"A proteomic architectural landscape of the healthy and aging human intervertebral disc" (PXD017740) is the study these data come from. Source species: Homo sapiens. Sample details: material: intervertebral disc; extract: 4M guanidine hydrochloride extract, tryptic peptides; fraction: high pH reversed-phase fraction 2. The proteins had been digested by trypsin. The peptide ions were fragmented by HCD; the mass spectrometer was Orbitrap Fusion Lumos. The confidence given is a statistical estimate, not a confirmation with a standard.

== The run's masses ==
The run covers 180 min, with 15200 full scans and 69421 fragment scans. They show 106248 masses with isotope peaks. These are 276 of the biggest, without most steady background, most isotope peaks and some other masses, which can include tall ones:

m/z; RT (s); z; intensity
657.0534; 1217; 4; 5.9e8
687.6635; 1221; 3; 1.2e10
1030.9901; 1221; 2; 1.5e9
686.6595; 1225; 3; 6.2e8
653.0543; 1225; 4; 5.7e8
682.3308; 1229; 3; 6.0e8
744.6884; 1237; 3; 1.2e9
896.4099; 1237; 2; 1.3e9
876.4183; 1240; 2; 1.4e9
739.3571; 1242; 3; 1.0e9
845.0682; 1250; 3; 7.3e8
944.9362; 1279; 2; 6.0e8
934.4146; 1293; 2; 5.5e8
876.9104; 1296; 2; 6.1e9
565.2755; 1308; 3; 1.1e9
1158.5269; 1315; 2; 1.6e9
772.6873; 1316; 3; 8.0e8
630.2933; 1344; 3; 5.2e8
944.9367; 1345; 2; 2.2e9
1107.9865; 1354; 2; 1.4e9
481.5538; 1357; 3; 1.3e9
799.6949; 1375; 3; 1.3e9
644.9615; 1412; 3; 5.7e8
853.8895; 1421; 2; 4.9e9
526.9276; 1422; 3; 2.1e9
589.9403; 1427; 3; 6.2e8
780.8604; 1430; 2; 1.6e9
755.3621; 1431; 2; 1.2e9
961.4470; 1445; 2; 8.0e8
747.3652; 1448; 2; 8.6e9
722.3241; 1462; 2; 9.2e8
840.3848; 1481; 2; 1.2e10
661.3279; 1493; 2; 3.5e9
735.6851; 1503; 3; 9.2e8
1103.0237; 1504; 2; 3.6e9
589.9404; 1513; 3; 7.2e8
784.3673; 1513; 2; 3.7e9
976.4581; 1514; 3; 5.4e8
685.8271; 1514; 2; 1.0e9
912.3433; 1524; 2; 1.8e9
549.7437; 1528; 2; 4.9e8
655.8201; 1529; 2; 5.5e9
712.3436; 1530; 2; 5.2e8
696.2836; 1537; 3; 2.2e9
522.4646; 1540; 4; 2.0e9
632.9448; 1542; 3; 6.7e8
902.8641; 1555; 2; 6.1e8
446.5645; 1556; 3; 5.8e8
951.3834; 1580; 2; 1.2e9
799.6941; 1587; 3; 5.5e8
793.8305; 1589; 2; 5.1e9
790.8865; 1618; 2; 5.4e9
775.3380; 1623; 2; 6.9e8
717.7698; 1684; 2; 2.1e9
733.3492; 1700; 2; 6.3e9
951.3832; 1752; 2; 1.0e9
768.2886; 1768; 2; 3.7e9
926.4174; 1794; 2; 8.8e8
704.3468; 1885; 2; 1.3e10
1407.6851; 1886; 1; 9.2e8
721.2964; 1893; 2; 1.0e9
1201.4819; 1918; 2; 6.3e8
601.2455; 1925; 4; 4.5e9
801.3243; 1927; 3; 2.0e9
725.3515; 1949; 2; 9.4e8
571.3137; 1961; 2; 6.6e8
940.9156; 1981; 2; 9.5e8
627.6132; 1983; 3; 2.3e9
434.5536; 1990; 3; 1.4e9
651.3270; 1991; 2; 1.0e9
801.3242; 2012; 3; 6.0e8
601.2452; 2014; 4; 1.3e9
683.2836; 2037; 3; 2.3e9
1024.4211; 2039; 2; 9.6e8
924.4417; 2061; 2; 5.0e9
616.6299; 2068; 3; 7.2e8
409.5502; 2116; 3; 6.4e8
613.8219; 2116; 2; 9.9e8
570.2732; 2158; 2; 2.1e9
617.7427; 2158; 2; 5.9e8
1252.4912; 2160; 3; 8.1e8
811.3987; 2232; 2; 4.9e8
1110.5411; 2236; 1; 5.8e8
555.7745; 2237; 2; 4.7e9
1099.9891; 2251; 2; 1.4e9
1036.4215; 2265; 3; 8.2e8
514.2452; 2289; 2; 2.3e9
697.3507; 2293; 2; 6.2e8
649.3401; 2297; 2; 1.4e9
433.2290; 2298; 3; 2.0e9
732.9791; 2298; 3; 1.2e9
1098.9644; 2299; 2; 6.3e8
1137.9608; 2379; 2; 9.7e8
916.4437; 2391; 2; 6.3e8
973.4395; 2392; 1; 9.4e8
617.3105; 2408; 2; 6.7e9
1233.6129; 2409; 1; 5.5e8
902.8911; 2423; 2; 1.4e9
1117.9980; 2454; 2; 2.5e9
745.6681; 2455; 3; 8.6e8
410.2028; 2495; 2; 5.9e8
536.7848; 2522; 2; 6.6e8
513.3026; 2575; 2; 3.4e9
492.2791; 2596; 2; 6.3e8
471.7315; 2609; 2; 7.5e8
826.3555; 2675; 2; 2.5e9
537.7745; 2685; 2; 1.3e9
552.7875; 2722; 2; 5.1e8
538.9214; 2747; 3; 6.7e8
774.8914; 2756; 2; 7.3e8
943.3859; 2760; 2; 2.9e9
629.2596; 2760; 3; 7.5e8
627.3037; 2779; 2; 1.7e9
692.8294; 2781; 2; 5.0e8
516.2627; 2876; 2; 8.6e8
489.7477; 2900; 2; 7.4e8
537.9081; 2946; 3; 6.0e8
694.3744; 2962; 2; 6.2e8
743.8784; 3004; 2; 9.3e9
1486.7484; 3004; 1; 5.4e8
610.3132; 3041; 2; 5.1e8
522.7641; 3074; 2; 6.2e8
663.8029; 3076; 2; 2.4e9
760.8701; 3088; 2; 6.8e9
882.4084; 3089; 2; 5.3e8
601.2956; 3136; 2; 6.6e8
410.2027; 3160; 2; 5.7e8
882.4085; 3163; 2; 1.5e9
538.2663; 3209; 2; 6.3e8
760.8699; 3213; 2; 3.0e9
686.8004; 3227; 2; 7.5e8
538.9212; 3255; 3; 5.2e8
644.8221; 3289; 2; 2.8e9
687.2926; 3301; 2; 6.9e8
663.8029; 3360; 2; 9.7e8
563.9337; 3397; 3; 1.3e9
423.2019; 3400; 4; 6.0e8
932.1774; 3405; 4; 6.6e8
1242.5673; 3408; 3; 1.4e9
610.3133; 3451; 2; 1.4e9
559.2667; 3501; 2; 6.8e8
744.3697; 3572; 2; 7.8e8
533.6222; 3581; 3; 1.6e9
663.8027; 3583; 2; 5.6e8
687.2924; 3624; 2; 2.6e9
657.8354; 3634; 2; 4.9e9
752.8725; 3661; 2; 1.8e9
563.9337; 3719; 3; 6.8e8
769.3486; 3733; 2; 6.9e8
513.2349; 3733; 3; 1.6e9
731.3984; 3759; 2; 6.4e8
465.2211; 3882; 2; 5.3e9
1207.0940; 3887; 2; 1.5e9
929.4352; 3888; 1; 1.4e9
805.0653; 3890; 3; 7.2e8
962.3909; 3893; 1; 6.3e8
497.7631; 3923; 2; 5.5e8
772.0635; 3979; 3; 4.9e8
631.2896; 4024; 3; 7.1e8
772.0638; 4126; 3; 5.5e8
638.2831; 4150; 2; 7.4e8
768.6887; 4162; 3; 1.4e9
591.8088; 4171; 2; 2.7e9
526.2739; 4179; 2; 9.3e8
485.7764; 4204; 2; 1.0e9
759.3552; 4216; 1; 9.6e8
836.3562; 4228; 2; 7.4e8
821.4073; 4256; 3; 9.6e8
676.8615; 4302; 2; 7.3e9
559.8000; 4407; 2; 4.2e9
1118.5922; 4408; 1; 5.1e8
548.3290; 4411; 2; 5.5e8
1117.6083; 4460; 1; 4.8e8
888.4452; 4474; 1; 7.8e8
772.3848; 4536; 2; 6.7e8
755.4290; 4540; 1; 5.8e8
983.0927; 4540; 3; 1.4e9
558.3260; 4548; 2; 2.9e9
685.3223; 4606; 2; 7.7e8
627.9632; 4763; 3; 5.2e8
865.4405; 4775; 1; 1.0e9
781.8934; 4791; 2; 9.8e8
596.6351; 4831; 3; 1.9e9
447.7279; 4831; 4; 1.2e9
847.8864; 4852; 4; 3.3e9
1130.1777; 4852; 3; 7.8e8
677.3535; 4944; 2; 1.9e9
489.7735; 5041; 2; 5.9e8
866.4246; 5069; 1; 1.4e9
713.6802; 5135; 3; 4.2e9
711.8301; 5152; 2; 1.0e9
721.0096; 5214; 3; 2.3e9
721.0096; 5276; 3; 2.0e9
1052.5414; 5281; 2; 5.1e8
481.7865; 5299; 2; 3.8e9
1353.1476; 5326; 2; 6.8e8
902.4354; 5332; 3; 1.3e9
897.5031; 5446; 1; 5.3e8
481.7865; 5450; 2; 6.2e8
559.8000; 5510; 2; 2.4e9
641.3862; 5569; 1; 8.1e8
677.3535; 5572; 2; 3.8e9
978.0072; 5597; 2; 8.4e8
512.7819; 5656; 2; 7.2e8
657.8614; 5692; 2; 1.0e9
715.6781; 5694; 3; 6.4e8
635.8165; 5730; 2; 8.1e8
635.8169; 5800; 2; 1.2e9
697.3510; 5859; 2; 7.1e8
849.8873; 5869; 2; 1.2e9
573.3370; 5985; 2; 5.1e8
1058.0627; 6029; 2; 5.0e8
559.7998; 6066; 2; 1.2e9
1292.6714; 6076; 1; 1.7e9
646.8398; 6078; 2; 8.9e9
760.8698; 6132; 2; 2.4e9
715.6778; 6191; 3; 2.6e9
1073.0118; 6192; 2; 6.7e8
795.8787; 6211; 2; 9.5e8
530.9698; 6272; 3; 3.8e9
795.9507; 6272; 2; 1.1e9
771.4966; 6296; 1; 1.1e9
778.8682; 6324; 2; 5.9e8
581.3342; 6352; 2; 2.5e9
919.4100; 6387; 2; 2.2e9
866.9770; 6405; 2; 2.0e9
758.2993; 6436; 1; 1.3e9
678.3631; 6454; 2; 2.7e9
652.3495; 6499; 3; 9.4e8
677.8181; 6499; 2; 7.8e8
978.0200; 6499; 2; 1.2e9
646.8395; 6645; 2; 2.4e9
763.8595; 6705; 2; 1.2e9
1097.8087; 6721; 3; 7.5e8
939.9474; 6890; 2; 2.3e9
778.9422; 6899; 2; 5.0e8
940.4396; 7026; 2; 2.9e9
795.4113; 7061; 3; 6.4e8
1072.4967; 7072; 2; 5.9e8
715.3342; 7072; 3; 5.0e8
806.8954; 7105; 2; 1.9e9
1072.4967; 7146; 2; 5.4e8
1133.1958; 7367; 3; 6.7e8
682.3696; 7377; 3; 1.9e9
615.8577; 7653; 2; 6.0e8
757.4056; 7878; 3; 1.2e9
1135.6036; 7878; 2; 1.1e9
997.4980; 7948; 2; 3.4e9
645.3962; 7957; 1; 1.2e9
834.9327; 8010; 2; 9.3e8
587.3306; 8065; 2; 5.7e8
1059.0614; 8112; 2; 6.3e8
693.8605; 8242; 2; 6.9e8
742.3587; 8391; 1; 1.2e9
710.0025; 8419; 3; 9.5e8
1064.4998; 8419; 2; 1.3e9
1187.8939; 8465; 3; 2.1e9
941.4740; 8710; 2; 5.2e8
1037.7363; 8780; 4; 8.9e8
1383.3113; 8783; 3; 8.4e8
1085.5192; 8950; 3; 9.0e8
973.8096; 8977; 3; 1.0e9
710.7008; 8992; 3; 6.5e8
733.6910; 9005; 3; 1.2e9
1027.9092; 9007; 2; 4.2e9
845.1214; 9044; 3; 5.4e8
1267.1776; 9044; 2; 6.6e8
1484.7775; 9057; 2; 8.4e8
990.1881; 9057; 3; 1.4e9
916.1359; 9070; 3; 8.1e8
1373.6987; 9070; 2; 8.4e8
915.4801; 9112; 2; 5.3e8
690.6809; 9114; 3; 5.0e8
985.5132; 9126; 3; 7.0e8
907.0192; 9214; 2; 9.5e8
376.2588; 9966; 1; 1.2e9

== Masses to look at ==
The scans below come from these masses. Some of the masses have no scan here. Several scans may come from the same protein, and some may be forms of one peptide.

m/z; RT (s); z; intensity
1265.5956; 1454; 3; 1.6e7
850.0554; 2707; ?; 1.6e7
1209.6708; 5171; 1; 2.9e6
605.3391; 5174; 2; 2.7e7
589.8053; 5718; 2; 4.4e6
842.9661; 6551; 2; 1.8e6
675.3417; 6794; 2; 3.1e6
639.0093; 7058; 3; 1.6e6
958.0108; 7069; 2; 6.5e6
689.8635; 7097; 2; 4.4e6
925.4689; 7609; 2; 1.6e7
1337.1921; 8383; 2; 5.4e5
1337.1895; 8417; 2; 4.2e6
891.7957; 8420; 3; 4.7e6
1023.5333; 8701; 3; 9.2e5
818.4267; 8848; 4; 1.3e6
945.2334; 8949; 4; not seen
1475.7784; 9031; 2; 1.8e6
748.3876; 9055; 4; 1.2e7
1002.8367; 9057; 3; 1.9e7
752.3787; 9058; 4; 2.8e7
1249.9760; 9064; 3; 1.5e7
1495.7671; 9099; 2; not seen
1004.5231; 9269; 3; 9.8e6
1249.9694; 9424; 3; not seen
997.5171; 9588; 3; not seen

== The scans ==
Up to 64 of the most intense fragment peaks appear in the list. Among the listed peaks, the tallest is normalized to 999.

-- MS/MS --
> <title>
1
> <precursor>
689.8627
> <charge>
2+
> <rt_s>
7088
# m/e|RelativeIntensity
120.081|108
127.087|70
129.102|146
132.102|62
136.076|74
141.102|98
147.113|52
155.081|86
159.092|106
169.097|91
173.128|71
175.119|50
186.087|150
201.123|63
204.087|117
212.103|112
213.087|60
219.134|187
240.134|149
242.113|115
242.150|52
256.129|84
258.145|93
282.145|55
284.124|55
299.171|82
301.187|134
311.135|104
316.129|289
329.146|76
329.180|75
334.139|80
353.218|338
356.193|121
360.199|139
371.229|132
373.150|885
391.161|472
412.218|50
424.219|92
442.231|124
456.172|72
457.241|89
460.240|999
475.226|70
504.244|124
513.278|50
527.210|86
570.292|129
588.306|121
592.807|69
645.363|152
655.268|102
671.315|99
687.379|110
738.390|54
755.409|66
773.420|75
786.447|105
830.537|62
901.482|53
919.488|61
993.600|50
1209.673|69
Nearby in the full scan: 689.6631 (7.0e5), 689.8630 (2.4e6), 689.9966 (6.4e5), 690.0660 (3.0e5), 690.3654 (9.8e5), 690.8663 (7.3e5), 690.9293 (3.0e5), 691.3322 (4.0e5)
Proposed sequence: ATGVFTTLQPGSSI
Probability correct: 0.90
Matched peaks:
- 460.240: y5
- 219.134: y2
- 240.134: int. TGV-H2O
- 301.187: a4
- 570.292: y6-H2O
- 442.231: y5-H2O
- 242.113: int. PGS
- 212.103: b3-H2O
- 120.081: imm. F
- 258.145: int. TGV
- 155.081: b2-H2O
- 329.146: int. PGSS
- 329.180: b4
- 773.420: b8-H2O
- 201.123: y2-H2O
- 132.102: y1
- 919.488: b9
- 901.482: b9-H2O

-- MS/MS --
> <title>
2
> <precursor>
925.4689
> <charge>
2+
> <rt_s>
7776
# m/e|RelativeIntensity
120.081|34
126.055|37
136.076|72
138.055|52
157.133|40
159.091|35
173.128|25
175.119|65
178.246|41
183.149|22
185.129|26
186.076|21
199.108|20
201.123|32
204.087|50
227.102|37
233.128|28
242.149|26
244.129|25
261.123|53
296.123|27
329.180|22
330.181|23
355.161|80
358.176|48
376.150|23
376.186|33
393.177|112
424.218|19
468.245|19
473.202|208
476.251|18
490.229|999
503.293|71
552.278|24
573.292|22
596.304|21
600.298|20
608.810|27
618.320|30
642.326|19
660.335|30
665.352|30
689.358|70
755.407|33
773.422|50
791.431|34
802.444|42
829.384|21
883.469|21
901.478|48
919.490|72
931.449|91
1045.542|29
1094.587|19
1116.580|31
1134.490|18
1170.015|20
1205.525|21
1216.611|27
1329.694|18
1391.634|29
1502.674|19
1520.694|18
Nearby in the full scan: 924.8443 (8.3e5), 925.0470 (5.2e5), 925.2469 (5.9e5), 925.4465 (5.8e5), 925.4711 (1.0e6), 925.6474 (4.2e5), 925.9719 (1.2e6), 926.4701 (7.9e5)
Against scan 1, the neutral mass is about 471.21 Da heavier. The peaks in common include that scan's b4 and b9. Moved by the same mass: that scan's y5 to 931.449 (y9 here).
Proposed sequence: ATGVFTTLQPGSSIPPYN
Probability correct: 0.90
Matched peaks:
- 490.229: y4
- 473.202: y4-NH3
- 393.177: y3
- 931.449: y9
- 919.490: b9
- 136.076: imm. Y
- 261.123: int. PY
- 773.422: b8-H2O
- 901.478: b9-H2O
- 358.176: int. PPY
- 791.431: b8
- 120.081: imm. F
- 201.123: int. SI
- 660.335: b7-H2O
- 233.128: int. PY-CO
- 296.123: y2
- 242.149: int. LQ
- 173.128: int. SI-CO
- 376.150: y3-NH3
- 329.180: b4
- 476.251: b5

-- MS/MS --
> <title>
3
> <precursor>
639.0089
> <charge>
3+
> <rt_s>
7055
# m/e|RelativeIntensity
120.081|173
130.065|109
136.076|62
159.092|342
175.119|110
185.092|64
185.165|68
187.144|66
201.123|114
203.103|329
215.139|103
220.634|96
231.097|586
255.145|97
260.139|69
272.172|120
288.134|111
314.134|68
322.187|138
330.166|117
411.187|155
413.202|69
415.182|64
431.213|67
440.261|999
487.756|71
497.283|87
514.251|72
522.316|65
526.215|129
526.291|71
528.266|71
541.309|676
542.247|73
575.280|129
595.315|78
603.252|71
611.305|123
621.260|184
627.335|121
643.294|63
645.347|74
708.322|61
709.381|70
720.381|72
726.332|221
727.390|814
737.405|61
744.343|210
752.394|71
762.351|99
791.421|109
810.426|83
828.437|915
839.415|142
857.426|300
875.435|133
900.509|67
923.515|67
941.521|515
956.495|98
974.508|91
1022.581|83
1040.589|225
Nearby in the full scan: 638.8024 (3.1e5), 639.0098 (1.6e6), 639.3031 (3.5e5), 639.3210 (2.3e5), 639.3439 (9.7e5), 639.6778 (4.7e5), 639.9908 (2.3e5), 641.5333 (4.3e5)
Proposed sequence: TEVTETTIVITWTPAPR
Probability correct: 0.99
Matched peaks:
- 440.261: y4
- 828.437: y7
- 727.390: y6
- 541.309: y5
- 231.097: b2
- 941.521: y8
- 159.092: imm. W
- 203.103: a2
- 857.426: b8-H2O
- 1040.589: y9
- 744.343: b7-H2O
- 875.435: b8
- 272.172: y2
- 330.166: b3
- 201.123: int. VT
- 288.134: int. TW
- 175.119: y1
- 215.139: int. TI
- 762.351: b7
- 956.495: b9-H2O
- 255.145: y2-NH3
- 220.634: y4++
- 974.508: b9
- 810.426: y7-H2O
- 1022.581: y9-H2O
- 542.247: b5-H2O
- 709.381: y6-H2O
- 413.202: b4-H2O
- 260.139: int. TW-CO
- 431.213: b4
- 923.515: y8-H2O
- 187.144: int. TI-CO
- 643.294: b6-H2O

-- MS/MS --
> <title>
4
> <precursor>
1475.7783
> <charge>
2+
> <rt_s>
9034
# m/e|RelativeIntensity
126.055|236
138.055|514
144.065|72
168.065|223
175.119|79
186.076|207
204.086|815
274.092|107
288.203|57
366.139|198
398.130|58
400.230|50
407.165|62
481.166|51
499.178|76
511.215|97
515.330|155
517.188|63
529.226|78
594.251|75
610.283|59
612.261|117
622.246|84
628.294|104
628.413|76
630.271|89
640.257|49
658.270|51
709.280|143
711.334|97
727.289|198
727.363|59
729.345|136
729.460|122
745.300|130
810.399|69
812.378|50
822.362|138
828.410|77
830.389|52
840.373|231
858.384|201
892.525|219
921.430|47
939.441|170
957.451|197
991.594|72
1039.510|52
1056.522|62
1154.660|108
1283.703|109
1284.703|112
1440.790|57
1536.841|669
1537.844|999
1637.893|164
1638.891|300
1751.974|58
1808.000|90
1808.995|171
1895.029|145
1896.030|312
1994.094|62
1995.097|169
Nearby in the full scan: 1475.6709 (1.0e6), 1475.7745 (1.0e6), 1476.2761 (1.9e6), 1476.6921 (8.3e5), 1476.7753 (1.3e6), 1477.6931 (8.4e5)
Proposed sequence: EVT(-h2o)SDSGSIVVSGLTPGVEYVYTIQVLR
Probability correct: 0.25
Could also be: EVTSD(-h2o)SGSIVVSGLTPGVEYVYTIQVLR (confidence 0.20); EVTS(-h2o)DSGSIVVSGLTPGVEYVYTIQVLR (confidence 0.15); EVTSDS(-h2o)GSIVVSGLTPGVEYVYTIQVLR (confidence 0.15)
Matched peaks (best match):
- 1537.844: y13 isotope
- 1536.841: y13
- 1896.030: y17 isotope
- 1638.891: y14 isotope
- 840.373: b9-H2O
- 892.525: y7
- 858.384: b9
- 727.289: b8-H2O
- 957.451: b10
- 1808.995: y16 isotope
- 939.441: b10-H2O
- 1637.893: y14
- 515.330: y4
- 1895.029: y17
- 745.300: b8
- 729.460: y6
- 1284.703: y10 isotope
- 1283.703: y10
- 1154.660: y9
- 1808.000: y16
- 630.271: a7
- 175.119: y1
- 628.413: y5
- 991.594: y8
- 1994.094: y18
- 1056.522: b11
- 288.203: y2
- 830.389: a9
- 658.270: b7
- 640.257: b7-H2O

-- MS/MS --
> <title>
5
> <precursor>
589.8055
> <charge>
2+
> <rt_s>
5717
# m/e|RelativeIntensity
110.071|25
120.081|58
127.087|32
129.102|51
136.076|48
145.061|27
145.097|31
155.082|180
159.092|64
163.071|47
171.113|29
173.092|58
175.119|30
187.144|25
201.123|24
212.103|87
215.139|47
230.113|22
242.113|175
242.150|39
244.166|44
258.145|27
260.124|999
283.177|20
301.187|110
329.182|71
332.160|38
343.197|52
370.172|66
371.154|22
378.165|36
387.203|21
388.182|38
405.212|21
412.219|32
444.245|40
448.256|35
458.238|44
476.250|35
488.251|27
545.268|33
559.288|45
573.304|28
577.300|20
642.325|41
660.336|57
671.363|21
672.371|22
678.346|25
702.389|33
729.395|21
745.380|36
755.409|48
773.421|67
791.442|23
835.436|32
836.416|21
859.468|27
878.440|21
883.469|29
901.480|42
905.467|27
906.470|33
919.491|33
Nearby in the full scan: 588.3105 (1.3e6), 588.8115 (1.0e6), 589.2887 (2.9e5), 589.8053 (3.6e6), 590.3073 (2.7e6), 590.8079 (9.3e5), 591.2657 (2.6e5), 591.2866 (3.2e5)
Compared with scan 1, the neutral mass is about 200.11 Da lighter. The peaks in common include scan 1's b4 and b9. Shifted by that mass: scan 1's y5 to 260.124 (y3 here).
Proposed sequence: ATGVFTTLQPGS
Probability correct: 0.99
Matched peaks:
- 260.124: y3
- 155.082: b2-H2O
- 242.113: y3-H2O
- 301.187: a4
- 212.103: b3-H2O
- 329.182: b4
- 773.421: b8-H2O
- 370.172: y4-H2O
- 173.092: b2
- 120.081: imm. F
- 660.336: b7-H2O
- 343.197: int. TLQ
- 163.071: y2
- 215.139: int. TL
- 559.288: b6-H2O
- 458.238: b5-H2O
- 901.480: b9-H2O
- 444.245: int. TTLQ
- 242.150: int. LQ
- 388.182: y4
- 448.256: a5
- 476.250: b5
- 919.491: b9
- 145.097: a2
- 258.145: int. TGV
- 145.061: y2-H2O
- 187.144: int. TL-CO
- 678.346: b7
- 230.113: b3
- 371.154: y4-NH3
- 405.212: int. TGVF
- 577.300: b6

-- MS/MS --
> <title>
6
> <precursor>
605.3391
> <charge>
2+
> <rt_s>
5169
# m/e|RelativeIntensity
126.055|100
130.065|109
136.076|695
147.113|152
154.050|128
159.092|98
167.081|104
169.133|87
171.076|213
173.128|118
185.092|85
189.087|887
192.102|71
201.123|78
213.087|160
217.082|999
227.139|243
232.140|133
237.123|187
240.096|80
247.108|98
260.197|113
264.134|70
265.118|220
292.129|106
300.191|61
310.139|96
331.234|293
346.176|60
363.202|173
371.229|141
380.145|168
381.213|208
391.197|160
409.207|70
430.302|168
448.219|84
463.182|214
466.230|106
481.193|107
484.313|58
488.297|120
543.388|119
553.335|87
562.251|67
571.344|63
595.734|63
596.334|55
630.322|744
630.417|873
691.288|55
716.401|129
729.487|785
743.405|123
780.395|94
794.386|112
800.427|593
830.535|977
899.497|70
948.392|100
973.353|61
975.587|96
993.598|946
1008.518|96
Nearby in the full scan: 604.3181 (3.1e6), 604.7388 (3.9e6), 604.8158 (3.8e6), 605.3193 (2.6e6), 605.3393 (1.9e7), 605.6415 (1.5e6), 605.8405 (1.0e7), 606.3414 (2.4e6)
Proposed sequence: SEYTVSLVAIK
Probability correct: 0.99
Matched peaks:
- 217.082: b2
- 830.535: y8
- 993.598: y9
- 189.087: a2
- 630.417: y6
- 729.487: y7
- 136.076: imm. Y
- 331.234: y3
- 265.118: int. YT
- 463.182: b4-H2O
- 237.123: int. YT-CO
- 380.145: b3
- 430.302: y4
- 147.113: y1
- 371.229: int. SLVA
- 488.297: y9-H2O++
- 543.388: y5
- 173.128: int. TV-CO
- 260.197: y2
- 481.193: b4
- 247.108: int. YT-H2O
- 975.587: y9-H2O
- 201.123: int. TV
- 562.251: b5-H2O
- 300.191: int. VSL
- 596.334: prec-H2O++

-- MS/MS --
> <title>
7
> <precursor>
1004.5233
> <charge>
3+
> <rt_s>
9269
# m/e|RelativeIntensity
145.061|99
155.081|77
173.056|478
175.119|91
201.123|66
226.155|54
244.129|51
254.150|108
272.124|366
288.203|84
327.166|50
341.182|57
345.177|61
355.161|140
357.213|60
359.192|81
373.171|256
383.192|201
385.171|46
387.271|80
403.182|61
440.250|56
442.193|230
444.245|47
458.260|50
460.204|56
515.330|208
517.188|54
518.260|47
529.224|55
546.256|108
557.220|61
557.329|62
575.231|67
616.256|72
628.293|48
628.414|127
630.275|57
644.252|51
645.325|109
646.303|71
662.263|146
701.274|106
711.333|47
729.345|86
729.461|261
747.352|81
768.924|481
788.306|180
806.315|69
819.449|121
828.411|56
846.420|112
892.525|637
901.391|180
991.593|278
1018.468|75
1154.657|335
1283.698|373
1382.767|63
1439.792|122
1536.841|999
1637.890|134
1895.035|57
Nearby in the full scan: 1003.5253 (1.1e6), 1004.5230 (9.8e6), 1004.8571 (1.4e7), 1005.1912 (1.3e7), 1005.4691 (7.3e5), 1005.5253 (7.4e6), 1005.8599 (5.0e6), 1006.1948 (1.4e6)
Proposed sequence: (carb)-EVTSDSGSIVVSGLTPGVEYVYTIQVLR
Probability correct: 0.90
Matched peaks:
- 1536.841: y13
- 892.525: y7
- 768.924: y13++
- 173.056: b1
- 1283.698: y10
- 272.124: b2
- 1154.657: y9
- 991.593: y8
- 729.461: y6
- 373.171: b3
- 442.193: b4-H2O
- 515.330: y4
- 383.192: int. PGVE
- 901.391: b9-H2O
- 788.306: b8-H2O
- 662.263: b6
- 355.161: b3-H2O
- 1637.890: y14
- 628.414: y5
- 1439.792: y12
- 819.449: y14++
- 645.325: int. PGVEYV
- 254.150: int. PGV
- 546.256: int. PGVEY
- 701.274: b7-H2O
- 145.061: a1
- 175.119: y1
- 288.203: y2
- 359.192: int. SGLT
- 387.271: y3
- 155.081: int. PG
- 1018.468: b10
- 806.315: b8
- 575.231: b5
- 201.123: int. VT
- 1382.767: y11
- 403.182: int. VTSD
- 345.177: a3
- 557.220: b5-H2O
- 357.213: int. GSIV
- 1895.035: y17
- 460.204: b4
- 244.129: a2
- 644.252: b6-H2O

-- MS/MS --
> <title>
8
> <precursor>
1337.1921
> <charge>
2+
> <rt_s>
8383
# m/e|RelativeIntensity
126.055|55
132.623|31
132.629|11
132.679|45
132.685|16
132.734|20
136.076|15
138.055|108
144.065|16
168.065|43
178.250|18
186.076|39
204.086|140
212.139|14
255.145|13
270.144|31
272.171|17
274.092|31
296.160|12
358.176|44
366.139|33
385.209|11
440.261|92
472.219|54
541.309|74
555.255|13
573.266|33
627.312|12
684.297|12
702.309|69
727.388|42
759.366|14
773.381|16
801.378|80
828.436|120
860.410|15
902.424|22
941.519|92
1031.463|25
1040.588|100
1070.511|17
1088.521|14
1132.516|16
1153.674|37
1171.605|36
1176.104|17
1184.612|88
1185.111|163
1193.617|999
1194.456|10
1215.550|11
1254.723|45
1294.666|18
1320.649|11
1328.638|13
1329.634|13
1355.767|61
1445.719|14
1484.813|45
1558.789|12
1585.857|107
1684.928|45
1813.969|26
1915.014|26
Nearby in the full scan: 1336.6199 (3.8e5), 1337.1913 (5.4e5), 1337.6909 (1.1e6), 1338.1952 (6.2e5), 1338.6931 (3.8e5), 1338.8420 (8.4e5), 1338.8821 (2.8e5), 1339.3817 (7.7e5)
Compared with scan 3, the neutral mass is about 758.36 Da heavier. Shared peaks include scan 3's y2, y4, y5, y6, y7, y8 and y9. Shifted by that mass: scan 3's b3 to 1088.521 (b10 here).
Proposed sequence: SSIPPYNTEVTETTIVITWTPAPR
Probability correct: 0.99
Matched peaks:
- 1193.617: y21++
- 1185.111: y21-NH3++
- 828.436: y7
- 1585.857: y14
- 1040.588: y9
- 440.261: y4
- 941.519: y8
- 1184.612: y21-H2O++
- 541.309: y5
- 702.309: int. PPYNTE
- 1355.767: y12
- 472.219: int. PPYN
- 1684.928: y15
- 1484.813: y13
- 1254.723: y11
- 358.176: int. PPY
- 727.388: y6
- 1153.674: y10
- 573.266: int. PPYNT
- 270.144: b3-H2O
- 1813.969: y16
- 1915.014: y17
- 272.171: y2
- 1070.511: b10-H2O
- 136.076: imm. Y
- 860.410: b8
- 759.366: b7
- 1088.521: b10
- 255.145: y2-NH3
- 627.312: b6-H2O
- 385.209: b4

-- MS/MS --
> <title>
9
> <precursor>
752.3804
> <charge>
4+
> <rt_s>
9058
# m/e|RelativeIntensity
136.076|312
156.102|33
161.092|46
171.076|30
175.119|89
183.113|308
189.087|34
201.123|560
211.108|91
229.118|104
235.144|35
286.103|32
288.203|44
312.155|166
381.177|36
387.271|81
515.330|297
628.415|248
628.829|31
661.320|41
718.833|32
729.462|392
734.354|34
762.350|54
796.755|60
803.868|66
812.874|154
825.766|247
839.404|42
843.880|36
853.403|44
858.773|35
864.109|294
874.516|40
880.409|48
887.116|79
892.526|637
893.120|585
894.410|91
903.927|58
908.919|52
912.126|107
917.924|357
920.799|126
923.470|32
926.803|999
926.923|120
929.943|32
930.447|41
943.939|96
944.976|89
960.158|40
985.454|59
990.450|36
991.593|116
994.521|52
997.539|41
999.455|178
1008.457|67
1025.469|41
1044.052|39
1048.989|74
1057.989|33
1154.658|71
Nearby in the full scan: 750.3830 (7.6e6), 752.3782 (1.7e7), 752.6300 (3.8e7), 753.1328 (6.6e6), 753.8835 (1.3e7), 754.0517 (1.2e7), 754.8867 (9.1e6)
Proposed sequence: EVTSDSGSIVVSGLTPGVEYVYTIQVLR with a potassium ion in place of a proton (+37.956 Da); the site is not settled
Probability correct: 0.40
Matched peaks:
- 892.526: y7
- 201.123: a2
- 729.462: y6
- 136.076: imm. Y
- 515.330: y4
- 628.415: y5
- 312.155: b3-H2O
- 991.593: y8
- 229.118: b2
- 211.108: b2-H2O
- 175.119: y1
- 387.271: y3
- 1154.658: y9
- 288.203: y2
- 874.516: y7-H2O
- 923.470: y16++

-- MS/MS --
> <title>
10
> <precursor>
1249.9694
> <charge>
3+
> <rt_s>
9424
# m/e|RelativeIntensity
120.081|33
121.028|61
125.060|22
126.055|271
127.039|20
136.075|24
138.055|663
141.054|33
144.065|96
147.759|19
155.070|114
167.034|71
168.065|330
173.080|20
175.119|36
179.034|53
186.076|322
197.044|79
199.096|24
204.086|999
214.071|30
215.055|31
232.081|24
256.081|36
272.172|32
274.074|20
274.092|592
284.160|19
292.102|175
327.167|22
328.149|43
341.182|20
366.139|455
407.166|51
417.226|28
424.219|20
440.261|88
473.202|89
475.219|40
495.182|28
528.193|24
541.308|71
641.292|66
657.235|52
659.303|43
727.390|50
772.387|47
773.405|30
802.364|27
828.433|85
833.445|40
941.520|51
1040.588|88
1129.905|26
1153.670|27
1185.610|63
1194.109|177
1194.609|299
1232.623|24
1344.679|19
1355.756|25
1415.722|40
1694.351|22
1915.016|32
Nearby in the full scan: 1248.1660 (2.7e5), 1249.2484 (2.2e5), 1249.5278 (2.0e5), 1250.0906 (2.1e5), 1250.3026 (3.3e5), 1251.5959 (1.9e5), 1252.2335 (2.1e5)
Against scan 8, this peptide measures about 1074.52 Da heavier. The peaks in common include that scan's y5, y6, y7, y8, y9, y10, y12 and y17.
Proposed sequence: ATGVFTTLQ(deam)PGSSIPPYN(deam)TEVTETTIVITWTPAPR
Probability correct: 0.80
Matched peaks:
- 1194.609: y21++ isotope
- 1194.109: y21++
- 1040.588: y9
- 440.261: y4
- 828.433: y7
- 541.308: y5
- 941.520: y8
- 727.390: y6
- 175.119: y1
- 120.081: imm. F
- 272.172: y2
- 1915.016: y17
- 1153.670: y10
- 1355.756: y12
- 136.075: imm. Y

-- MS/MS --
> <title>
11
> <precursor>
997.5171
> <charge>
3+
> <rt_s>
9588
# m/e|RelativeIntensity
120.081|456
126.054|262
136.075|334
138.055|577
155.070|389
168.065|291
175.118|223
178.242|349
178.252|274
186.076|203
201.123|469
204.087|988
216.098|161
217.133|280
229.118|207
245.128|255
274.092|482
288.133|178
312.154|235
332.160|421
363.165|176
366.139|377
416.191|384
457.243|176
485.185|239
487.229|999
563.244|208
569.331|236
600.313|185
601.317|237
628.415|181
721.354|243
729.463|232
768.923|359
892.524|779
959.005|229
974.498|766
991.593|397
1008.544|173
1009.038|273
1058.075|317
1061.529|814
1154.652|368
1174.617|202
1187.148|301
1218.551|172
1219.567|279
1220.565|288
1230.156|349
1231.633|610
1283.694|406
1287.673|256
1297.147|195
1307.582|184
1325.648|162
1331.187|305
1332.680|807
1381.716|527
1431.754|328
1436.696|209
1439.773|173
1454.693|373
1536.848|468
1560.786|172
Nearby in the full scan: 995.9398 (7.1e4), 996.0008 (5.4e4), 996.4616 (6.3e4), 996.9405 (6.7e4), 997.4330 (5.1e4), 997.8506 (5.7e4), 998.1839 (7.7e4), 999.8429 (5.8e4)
Proposed sequence: unassigned

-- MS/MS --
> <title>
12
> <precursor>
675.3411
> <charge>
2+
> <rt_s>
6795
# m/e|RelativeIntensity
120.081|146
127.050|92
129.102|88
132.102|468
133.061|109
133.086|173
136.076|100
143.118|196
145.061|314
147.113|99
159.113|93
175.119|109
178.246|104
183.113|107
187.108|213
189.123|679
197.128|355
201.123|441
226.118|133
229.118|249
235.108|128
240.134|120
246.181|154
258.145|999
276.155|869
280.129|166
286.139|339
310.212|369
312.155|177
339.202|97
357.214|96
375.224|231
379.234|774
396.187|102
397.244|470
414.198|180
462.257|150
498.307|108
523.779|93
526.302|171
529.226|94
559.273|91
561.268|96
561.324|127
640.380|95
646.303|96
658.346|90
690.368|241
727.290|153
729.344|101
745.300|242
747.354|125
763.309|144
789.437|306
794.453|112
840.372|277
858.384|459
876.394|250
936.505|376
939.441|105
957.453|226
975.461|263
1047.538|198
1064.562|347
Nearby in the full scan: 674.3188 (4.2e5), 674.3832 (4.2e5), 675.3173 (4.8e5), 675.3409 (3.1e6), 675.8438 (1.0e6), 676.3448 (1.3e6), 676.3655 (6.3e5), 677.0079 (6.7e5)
Proposed sequence: EVTSDSGSIVVSGL
Probability correct: 0.99
Matched peaks:
- 258.145: y3-H2O
- 276.155: y3
- 189.123: y2
- 132.102: y1
- 858.384: b9-H2O
- 201.123: a2
- 975.461: b10
- 876.394: b9
- 229.118: b2
- 745.300: b8-H2O
- 375.224: y4
- 957.453: b10-H2O
- 312.155: b3-H2O
- 763.309: b8
- 357.214: y4-H2O

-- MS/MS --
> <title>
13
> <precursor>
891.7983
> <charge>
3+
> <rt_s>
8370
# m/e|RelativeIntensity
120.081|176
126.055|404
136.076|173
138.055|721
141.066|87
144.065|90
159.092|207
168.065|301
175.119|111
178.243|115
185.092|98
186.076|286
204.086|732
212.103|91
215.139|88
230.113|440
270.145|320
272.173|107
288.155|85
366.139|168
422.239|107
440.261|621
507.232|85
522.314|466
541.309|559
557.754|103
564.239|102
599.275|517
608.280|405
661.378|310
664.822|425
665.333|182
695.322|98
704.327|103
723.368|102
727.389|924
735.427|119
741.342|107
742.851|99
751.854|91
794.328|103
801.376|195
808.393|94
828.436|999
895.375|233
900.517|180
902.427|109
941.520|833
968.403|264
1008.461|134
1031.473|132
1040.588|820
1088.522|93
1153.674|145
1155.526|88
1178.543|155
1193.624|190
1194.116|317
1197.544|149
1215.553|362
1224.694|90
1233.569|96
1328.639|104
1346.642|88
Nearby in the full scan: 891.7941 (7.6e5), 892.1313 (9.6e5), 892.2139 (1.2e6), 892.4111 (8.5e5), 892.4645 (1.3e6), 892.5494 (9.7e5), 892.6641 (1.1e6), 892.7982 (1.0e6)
Same neutral mass as scan 8, at another charge and at about the same time. Recurring here: that scan's y4, y5, y6, y7, y8, y9, y10 and y21++.
Proposed sequence: SSIPPYNTEVTETTIVITWTPAPR
Probability correct: 0.90
Matched peaks:
- 828.436: y7
- 727.389: y6
- 941.520: y8
- 1040.588: y9
- 440.261: y4
- 541.309: y5
- 270.145: b3-H2O
- 1194.116: y21++ isotope
- 159.092: imm. W
- 1193.624: y21++
- 136.076: imm. Y
- 1153.674: y10
- 175.119: y1
- 272.173: y2
- 704.327: int. PYNTEV
- 1088.522: b10
- 288.155: b3

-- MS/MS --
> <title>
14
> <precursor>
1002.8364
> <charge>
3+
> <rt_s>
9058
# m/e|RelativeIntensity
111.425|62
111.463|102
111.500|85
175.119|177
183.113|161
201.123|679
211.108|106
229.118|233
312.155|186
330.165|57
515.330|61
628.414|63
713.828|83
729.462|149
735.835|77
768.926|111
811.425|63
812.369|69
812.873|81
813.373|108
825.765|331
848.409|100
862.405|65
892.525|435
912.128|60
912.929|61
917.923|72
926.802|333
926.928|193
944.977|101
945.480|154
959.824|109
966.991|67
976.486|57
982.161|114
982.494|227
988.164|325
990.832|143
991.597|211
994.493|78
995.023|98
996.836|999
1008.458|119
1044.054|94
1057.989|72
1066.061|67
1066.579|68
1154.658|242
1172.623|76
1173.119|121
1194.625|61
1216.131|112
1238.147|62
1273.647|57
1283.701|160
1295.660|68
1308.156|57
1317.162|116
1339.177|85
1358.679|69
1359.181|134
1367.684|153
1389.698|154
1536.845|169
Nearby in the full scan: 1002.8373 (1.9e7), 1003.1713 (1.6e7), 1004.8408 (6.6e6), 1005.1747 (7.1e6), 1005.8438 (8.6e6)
Proposed sequence: no peptide assigned

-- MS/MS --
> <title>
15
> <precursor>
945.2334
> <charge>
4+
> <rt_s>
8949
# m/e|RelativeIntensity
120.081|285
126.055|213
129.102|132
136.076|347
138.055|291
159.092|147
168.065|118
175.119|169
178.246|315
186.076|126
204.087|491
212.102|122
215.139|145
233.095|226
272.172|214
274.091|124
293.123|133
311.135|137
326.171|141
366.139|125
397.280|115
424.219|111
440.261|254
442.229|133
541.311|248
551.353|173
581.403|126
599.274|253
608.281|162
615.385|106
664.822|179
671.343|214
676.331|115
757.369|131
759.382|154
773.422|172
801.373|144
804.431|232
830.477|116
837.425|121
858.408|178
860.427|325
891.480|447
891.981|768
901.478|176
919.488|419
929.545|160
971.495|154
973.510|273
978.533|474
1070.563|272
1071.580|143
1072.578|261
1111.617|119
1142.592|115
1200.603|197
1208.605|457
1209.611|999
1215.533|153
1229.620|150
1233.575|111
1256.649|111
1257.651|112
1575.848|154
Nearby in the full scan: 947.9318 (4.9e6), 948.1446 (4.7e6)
Proposed sequence: ATGVFTTLQPGSSIPPYNTEVTETTIVITW(diox)TPAPR
Probability correct: 0.40
Matched peaks:
- 1209.611: y21++
- 919.488: b9
- 136.076: imm. Y
- 860.427: y7
- 120.081: imm. F
- 973.510: y8
- 1072.578: y9
- 440.261: y4
- 541.311: y5
- 272.172: y2
- 1200.603: y21-H2O++
- 901.478: b9-H2O
- 773.422: b8-H2O
- 175.119: y1
- 759.382: y6
- 1229.620: b13-H2O
- 159.092: imm. W
- 442.229: int. PGSSI
- 212.102: b3-H2O
- 1142.592: b12-H2O
- 1257.651: y22-NH3++

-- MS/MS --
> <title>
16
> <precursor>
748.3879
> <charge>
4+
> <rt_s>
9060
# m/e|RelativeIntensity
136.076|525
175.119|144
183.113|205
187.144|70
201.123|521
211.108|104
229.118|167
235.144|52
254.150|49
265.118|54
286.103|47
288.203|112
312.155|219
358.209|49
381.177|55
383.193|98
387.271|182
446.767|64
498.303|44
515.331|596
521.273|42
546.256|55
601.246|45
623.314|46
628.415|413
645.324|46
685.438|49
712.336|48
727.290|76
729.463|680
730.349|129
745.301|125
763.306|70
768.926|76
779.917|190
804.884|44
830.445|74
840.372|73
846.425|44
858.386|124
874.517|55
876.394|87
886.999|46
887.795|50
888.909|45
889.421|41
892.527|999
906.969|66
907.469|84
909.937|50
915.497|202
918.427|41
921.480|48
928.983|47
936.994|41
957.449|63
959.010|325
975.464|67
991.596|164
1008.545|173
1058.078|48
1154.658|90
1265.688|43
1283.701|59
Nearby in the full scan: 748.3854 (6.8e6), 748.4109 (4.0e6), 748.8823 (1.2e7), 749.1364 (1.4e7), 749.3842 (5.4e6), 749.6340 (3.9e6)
Compared with scan 7, this peptide measures about 21.03 Da lighter. Shared peaks include that scan's y2, y3, y4, y5, y6, y7, y8 and y9.
Proposed sequence: EVTSDSGSIVVSGLTPGVEYVYTIQVLR + a sodium ion in place of a proton (+21.982 Da) (site open)
Probability correct: 0.90
Matched peaks:
- 892.527: y7
- 729.463: y6
- 515.331: y4
- 136.076: imm. Y
- 201.123: a2
- 628.415: y5
- 959.010: y17++
- 312.155: b3-H2O
- 915.497: y16++
- 779.917: y13++
- 387.271: y3
- 1008.545: y18++
- 229.118: b2
- 991.596: y8
- 175.119: y1
- 745.301: b8-H2O
- 858.386: b9-H2O
- 288.203: y2
- 211.108: b2-H2O
- 1154.658: y9
- 876.394: b9
- 830.445: y14++
- 763.306: b8
- 975.464: b10
- 446.767: y7++
- 957.449: b10-H2O
- 874.517: y7-H2O
- 265.118: int. YT
- 254.150: int. PGV
- 1058.078: y19++
- 601.246: b6-H2O
- 498.303: y4-NH3

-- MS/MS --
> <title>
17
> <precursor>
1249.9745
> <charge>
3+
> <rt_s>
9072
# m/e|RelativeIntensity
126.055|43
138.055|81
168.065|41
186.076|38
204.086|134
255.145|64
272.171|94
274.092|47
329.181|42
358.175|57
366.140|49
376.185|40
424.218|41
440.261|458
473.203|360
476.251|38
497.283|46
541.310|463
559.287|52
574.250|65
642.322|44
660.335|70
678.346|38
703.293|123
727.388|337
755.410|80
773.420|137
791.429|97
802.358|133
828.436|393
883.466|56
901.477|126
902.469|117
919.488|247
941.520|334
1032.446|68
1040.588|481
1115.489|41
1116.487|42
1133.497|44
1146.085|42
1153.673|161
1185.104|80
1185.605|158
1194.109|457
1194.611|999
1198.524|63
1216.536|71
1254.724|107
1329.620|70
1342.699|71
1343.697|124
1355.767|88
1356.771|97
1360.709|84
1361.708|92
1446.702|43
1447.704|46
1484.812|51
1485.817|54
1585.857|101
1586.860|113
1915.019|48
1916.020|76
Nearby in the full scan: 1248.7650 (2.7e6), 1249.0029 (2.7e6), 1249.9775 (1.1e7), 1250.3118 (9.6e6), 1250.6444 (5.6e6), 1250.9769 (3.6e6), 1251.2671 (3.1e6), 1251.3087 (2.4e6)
Proposed sequence: ATGVFTTLQPGSSIPPYN(deam)TEVTETTIVITWTPAPR at M+1
Probability correct: 0.90
Matched peaks:
- 1194.611: y21++ isotope
- 1040.588: y9
- 541.310: y5
- 440.261: y4
- 1194.109: y21++
- 828.436: y7
- 473.203: int. PPYN(deam)
- 727.388: y6
- 941.520: y8
- 919.488: b9
- 1153.673: y10
- 1185.605: y21-NH3++
- 773.420: b8-H2O
- 901.477: b9-H2O
- 1343.697: b14-H2O isotope
- 703.293: int. PPYN(deam)TE
- 902.469: b9-NH3
- 1586.860: y14 isotope
- 1254.724: y11
- 1585.857: y14
- 1356.771: y12 isotope
- 791.429: b8
- 272.171: y2
- 1361.708: b14 isotope
- 1355.767: y12
- 1360.709: b14
- 1185.104: y21-H2O++
- 1916.020: y17 isotope
- 1342.699: b14-H2O
- 660.335: b7-H2O
- 574.250: int. PPYN(deam)T
- 255.145: y2-NH3
- 358.175: int. PPY
- 1485.817: y13 isotope
- 559.287: b6-H2O
- 1484.812: y13
- 1915.019: y17
- 329.181: b4
- 678.346: b7
- 476.251: b5

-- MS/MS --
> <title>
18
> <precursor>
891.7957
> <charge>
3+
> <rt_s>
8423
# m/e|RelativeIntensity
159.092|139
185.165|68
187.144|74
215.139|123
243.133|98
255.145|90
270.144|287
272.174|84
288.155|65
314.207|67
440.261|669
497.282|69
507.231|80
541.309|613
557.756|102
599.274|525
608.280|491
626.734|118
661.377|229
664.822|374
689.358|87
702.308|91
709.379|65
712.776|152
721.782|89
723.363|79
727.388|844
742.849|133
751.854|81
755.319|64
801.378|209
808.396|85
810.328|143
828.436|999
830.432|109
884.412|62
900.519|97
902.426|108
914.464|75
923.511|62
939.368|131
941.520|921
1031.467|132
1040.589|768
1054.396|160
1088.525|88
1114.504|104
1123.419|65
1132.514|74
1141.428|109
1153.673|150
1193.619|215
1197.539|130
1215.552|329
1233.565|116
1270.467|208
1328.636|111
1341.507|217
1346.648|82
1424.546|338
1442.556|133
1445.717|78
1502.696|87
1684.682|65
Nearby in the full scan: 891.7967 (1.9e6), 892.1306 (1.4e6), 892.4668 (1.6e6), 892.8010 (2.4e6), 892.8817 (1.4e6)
Same neutral mass as scan 8, in a different charge state. Recurring here: scan 8's y4, y5, y6, y7, y8, y9, y10 and y21++.
Proposed sequence: SSIPPYNTEVTETTIVITWTPAPR
Probability correct: 0.90
Matched peaks:
- 828.436: y7
- 941.520: y8
- 727.388: y6
- 1040.589: y9
- 440.261: y4
- 541.309: y5
- 270.144: b3-H2O
- 1193.619: y21++
- 1153.673: y10
- 159.092: imm. W
- 215.139: int. TI
- 702.308: int. PPYNTE
- 255.145: y2-NH3
- 1088.525: b10
- 1502.696: b14-H2O
- 272.174: y2
- 187.144: int. TI-CO
- 314.207: int. TIV
- 288.155: b3
- 709.379: y6-H2O
- 923.511: y8-H2O

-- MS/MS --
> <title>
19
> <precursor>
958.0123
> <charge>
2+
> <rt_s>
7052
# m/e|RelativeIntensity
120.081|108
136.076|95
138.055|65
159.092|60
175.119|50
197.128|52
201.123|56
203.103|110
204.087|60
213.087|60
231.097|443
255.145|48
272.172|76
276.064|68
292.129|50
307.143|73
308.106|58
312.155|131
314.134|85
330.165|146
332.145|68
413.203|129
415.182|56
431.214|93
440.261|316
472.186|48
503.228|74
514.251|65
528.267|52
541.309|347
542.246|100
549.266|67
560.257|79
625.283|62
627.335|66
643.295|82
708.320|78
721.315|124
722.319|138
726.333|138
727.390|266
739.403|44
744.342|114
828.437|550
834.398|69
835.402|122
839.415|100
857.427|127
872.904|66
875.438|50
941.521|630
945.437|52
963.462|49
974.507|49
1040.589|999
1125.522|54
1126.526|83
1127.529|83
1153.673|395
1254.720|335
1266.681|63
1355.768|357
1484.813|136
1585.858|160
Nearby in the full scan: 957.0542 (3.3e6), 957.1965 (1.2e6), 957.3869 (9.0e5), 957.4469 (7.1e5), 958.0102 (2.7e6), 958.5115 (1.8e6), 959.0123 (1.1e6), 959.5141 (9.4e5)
Same neutral mass as scan 3, in a different charge state and at about the same time. The peaks in common include scan 3's y1, y2, y4, y5, y6, y7, y8 and y9.
Proposed sequence: TEVTETTIVITWTPAPR
Probability correct: 0.99
Matched peaks:
- 1040.589: y9
- 941.521: y8
- 828.437: y7
- 231.097: b2
- 1153.673: y10
- 1355.768: y12
- 541.309: y5
- 1254.720: y11
- 440.261: y4
- 727.390: y6
- 1585.858: y14
- 330.165: b3
- 1484.813: y13
- 312.155: b3-H2O
- 413.203: b4-H2O
- 857.427: b8-H2O
- 744.342: b7-H2O
- 203.103: a2
- 542.246: b5-H2O
- 431.214: b4
- 314.134: int. TET-H2O
- 643.295: b6-H2O
- 560.257: b5
- 272.172: y2
- 332.145: int. TET
- 159.092: imm. W
- 213.087: b2-H2O
- 201.123: int. VT
- 175.119: y1
- 875.438: b8
- 974.507: b9
- 255.145: y2-NH3

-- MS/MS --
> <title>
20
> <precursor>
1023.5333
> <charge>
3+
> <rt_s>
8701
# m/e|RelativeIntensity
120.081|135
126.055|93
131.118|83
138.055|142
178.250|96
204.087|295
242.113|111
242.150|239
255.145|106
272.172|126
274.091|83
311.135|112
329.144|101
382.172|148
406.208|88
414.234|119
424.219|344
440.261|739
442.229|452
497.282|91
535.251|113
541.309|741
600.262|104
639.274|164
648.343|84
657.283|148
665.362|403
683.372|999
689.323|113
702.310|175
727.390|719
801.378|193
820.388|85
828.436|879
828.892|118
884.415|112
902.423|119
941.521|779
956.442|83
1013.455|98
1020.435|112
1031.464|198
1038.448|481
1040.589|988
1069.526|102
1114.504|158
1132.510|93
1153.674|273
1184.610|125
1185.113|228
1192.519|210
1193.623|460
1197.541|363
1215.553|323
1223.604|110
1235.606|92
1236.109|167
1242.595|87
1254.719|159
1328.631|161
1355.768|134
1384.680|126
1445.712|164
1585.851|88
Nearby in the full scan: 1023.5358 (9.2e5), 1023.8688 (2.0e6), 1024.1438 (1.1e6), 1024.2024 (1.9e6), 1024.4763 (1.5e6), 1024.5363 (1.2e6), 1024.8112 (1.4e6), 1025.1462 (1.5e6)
Compared with scan 13, this peptide measures about 395.20 Da heavier. Shared peaks include scan 13's y4, y5, y6, y7, y8, y9, y10 and y21++. Moved by the same mass: that scan's b3 to 683.372 (b7 here).
Proposed sequence: LQPGSSIPPYNTEVTETTIVITWTPAPR
Probability correct: 0.99
Matched peaks:
- 683.372: b7
- 1040.589: y9
- 828.436: y7
- 941.521: y8
- 541.309: y5
- 440.261: y4
- 727.390: y6
- 1193.623: y21++
- 442.229: int. PGSSI
- 665.362: b7-H2O
- 1153.674: y10
- 242.150: b2
- 1185.113: y21-NH3++
- 702.310: int. PPYNTE
- 1254.719: y11
- 1355.768: y12
- 1384.680: b13
- 272.172: y2
- 1184.610: y21-H2O++
- 242.113: int. PGS
- 255.145: y2-NH3
- 329.144: int. PGSS
- 406.208: y7-NH3++
- 1585.851: y14

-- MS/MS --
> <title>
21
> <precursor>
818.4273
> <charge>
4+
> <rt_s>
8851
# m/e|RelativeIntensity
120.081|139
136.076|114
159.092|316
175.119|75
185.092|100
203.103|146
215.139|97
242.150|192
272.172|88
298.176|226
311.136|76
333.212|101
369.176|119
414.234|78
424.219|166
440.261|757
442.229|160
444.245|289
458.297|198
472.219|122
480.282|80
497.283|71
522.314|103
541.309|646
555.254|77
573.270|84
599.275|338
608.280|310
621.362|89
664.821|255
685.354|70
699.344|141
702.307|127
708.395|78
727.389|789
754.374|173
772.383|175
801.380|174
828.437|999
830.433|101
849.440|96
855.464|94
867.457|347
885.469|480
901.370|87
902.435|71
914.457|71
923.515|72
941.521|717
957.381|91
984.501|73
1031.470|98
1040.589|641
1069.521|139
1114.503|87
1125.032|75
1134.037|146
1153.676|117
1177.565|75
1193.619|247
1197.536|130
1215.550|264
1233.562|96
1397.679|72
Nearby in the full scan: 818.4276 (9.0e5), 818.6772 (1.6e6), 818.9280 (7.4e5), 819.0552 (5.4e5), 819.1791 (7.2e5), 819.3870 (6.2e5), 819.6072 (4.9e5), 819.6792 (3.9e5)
Relative to scan 20, the neutral mass is about 202.10 Da heavier. Recurring here: that scan's y4, y5, y6, y7, y8, y9, y10 and y21++. Shifted by that mass: scan 20's b2 to 444.245 (b4 here), b7 to 885.469 (b9 here).
Proposed sequence: TTLQPGSSIPPYNTEVTETTIVITWTPAPR
Probability correct: 0.90
Matched peaks:
- 828.437: y7
- 727.389: y6
- 440.261: y4
- 941.521: y8
- 541.309: y5
- 1040.589: y9
- 885.469: b9
- 867.457: b9-H2O
- 159.092: imm. W
- 444.245: b4
- 1193.619: y21++
- 298.176: b3-H2O
- 242.150: int. LQ
- 772.383: b8
- 754.374: b8-H2O
- 442.229: int. PGSSI
- 203.103: b2
- 702.307: int. PPYNTE
- 472.219: int. PPYN
- 1153.676: y10
- 136.076: imm. Y
- 185.092: b2-H2O
- 215.139: int. TL
- 272.172: y2
- 573.270: int. PPYNT
- 175.119: y1
- 923.515: y8-H2O
- 685.354: b7

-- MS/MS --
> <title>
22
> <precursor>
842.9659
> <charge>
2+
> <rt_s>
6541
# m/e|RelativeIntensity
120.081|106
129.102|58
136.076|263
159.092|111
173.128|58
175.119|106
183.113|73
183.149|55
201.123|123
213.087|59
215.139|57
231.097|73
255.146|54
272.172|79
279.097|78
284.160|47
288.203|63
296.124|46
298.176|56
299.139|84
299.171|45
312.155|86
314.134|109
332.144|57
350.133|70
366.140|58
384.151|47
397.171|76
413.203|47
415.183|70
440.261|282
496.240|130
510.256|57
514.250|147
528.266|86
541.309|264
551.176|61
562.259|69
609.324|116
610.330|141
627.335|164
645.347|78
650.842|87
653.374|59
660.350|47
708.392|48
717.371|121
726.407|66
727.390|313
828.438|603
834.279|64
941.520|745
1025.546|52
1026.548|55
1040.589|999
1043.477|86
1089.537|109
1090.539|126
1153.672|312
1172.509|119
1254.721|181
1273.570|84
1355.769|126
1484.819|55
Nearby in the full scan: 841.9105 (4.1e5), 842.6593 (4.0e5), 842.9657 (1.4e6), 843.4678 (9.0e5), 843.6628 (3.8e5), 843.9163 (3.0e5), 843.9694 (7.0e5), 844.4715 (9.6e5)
Relative to scan 3, this peptide measures about 230.09 Da lighter. Shared peaks include scan 3's y1, y2, y4, y5, y6, y7, y8 and y9. Moved by the same mass: scan 3's b4 to 201.123 (b2 here), b8 to 645.347 (b6 here).
Proposed sequence: VTETTIVITWTPAPR
Probability correct: 0.99
Matched peaks:
- 1040.589: y9
- 941.520: y8
- 828.438: y7
- 727.390: y6
- 1153.672: y10
- 440.261: y4
- 541.309: y5
- 1254.721: y11
- 627.335: b6-H2O
- 514.250: b5-H2O
- 1355.769: y12
- 201.123: b2
- 159.092: imm. W
- 314.134: int. TET-H2O
- 175.119: y1
- 312.155: b3-H2O
- 272.172: y2
- 645.347: b6
- 231.097: int. TE
- 183.113: b2-H2O
- 726.407: b7-H2O
- 213.087: int. TE-H2O
- 173.128: a2
- 215.139: int. TI
- 332.144: int. TET
- 1484.819: y13
- 255.146: y2-NH3
- 413.203: b4-H2O

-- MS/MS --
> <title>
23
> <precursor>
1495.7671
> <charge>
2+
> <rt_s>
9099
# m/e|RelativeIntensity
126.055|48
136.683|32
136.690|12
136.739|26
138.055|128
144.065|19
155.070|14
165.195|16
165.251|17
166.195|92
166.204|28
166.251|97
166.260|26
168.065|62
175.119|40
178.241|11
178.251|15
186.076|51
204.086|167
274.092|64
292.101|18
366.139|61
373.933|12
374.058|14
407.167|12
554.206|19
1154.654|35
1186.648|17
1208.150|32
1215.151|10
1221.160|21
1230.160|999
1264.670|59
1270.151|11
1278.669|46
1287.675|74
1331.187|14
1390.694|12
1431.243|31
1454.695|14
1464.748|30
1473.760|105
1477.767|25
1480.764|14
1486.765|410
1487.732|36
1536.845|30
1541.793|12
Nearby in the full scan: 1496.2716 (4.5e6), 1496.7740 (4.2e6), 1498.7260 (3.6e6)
Proposed sequence: no peptide assigned

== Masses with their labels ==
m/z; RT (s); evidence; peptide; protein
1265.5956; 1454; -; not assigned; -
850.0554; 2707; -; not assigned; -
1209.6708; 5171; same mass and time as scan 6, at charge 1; SEYTVSLVAIK; FN1
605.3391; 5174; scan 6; SEYTVSLVAIK; FN1
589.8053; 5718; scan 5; ATGVFTTLQPGS; FN1
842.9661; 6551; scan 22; VTETTIVITWTPAPR; FN1
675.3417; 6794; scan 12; EVTSDSGSIVVSGL; FN1
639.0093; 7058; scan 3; TEVTETTIVITWTPAPR; FN1
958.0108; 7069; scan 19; TEVTETTIVITWTPAPR; FN1
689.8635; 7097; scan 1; ATGVFTTLQPGSSI; FN1
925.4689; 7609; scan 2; ATGVFTTLQPGSSIPPYN; FN1
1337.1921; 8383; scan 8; SSIPPYNTEVTETTIVITWTPAPR; FN1
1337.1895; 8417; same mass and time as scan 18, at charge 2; SSIPPYNTEVTETTIVITWTPAPR; FN1
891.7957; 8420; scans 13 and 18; SSIPPYNTEVTETTIVITWTPAPR; FN1
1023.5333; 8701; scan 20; LQPGSSIPPYNTEVTETTIVITWTPAPR; FN1
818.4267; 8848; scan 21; TTLQPGSSIPPYNTEVTETTIVITWTPAPR; FN1
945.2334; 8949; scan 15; ATGVFTTLQPGSSIPPYNTEVTETTIVITW(diox)TPAPR (only a guess); FN1, if the peptide is right
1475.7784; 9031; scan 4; EVT(-h2o)SDSGSIVVSGLTPGVEYVYTIQVLR (only a guess); FN1, if the peptide is right
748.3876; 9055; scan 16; EVTSDSGSIVVSGLTPGVEYVYTIQVLR with a sodium ion in place of a proton (+21.982 Da); the site is not settled; FN1
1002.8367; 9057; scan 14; not assigned; -
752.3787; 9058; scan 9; EVTSDSGSIVVSGLTPGVEYVYTIQVLR + a potassium ion in place of a proton (+37.956 Da) (site open) (only a guess); FN1, if the peptide is right
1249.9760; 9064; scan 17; ATGVFTTLQPGSSIPPYN(deam)TEVTETTIVITWTPAPR at M+1; FN1
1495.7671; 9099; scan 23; not assigned; -
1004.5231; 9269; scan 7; (carb)-EVTSDSGSIVVSGLTPGVEYVYTIQVLR; FN1
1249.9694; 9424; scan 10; ATGVFTTLQ(deam)PGSSIPPYN(deam)TEVTETTIVITWTPAPR (uncertain); FN1, if the peptide is right
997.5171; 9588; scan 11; not assigned; -

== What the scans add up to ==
- Scans 1, 2, 3, 5, 6, 7, 8, 12, 13, 16, 17, 18, 19, 20, 21 and 22: 12 peptides of Fibronectin (FN1, P02751). These scans cover residues 1060-1070, 1078-1112 and 1130-1157 of its 2477 residues. Scans 4, 9, 10 and 15 may belong here too.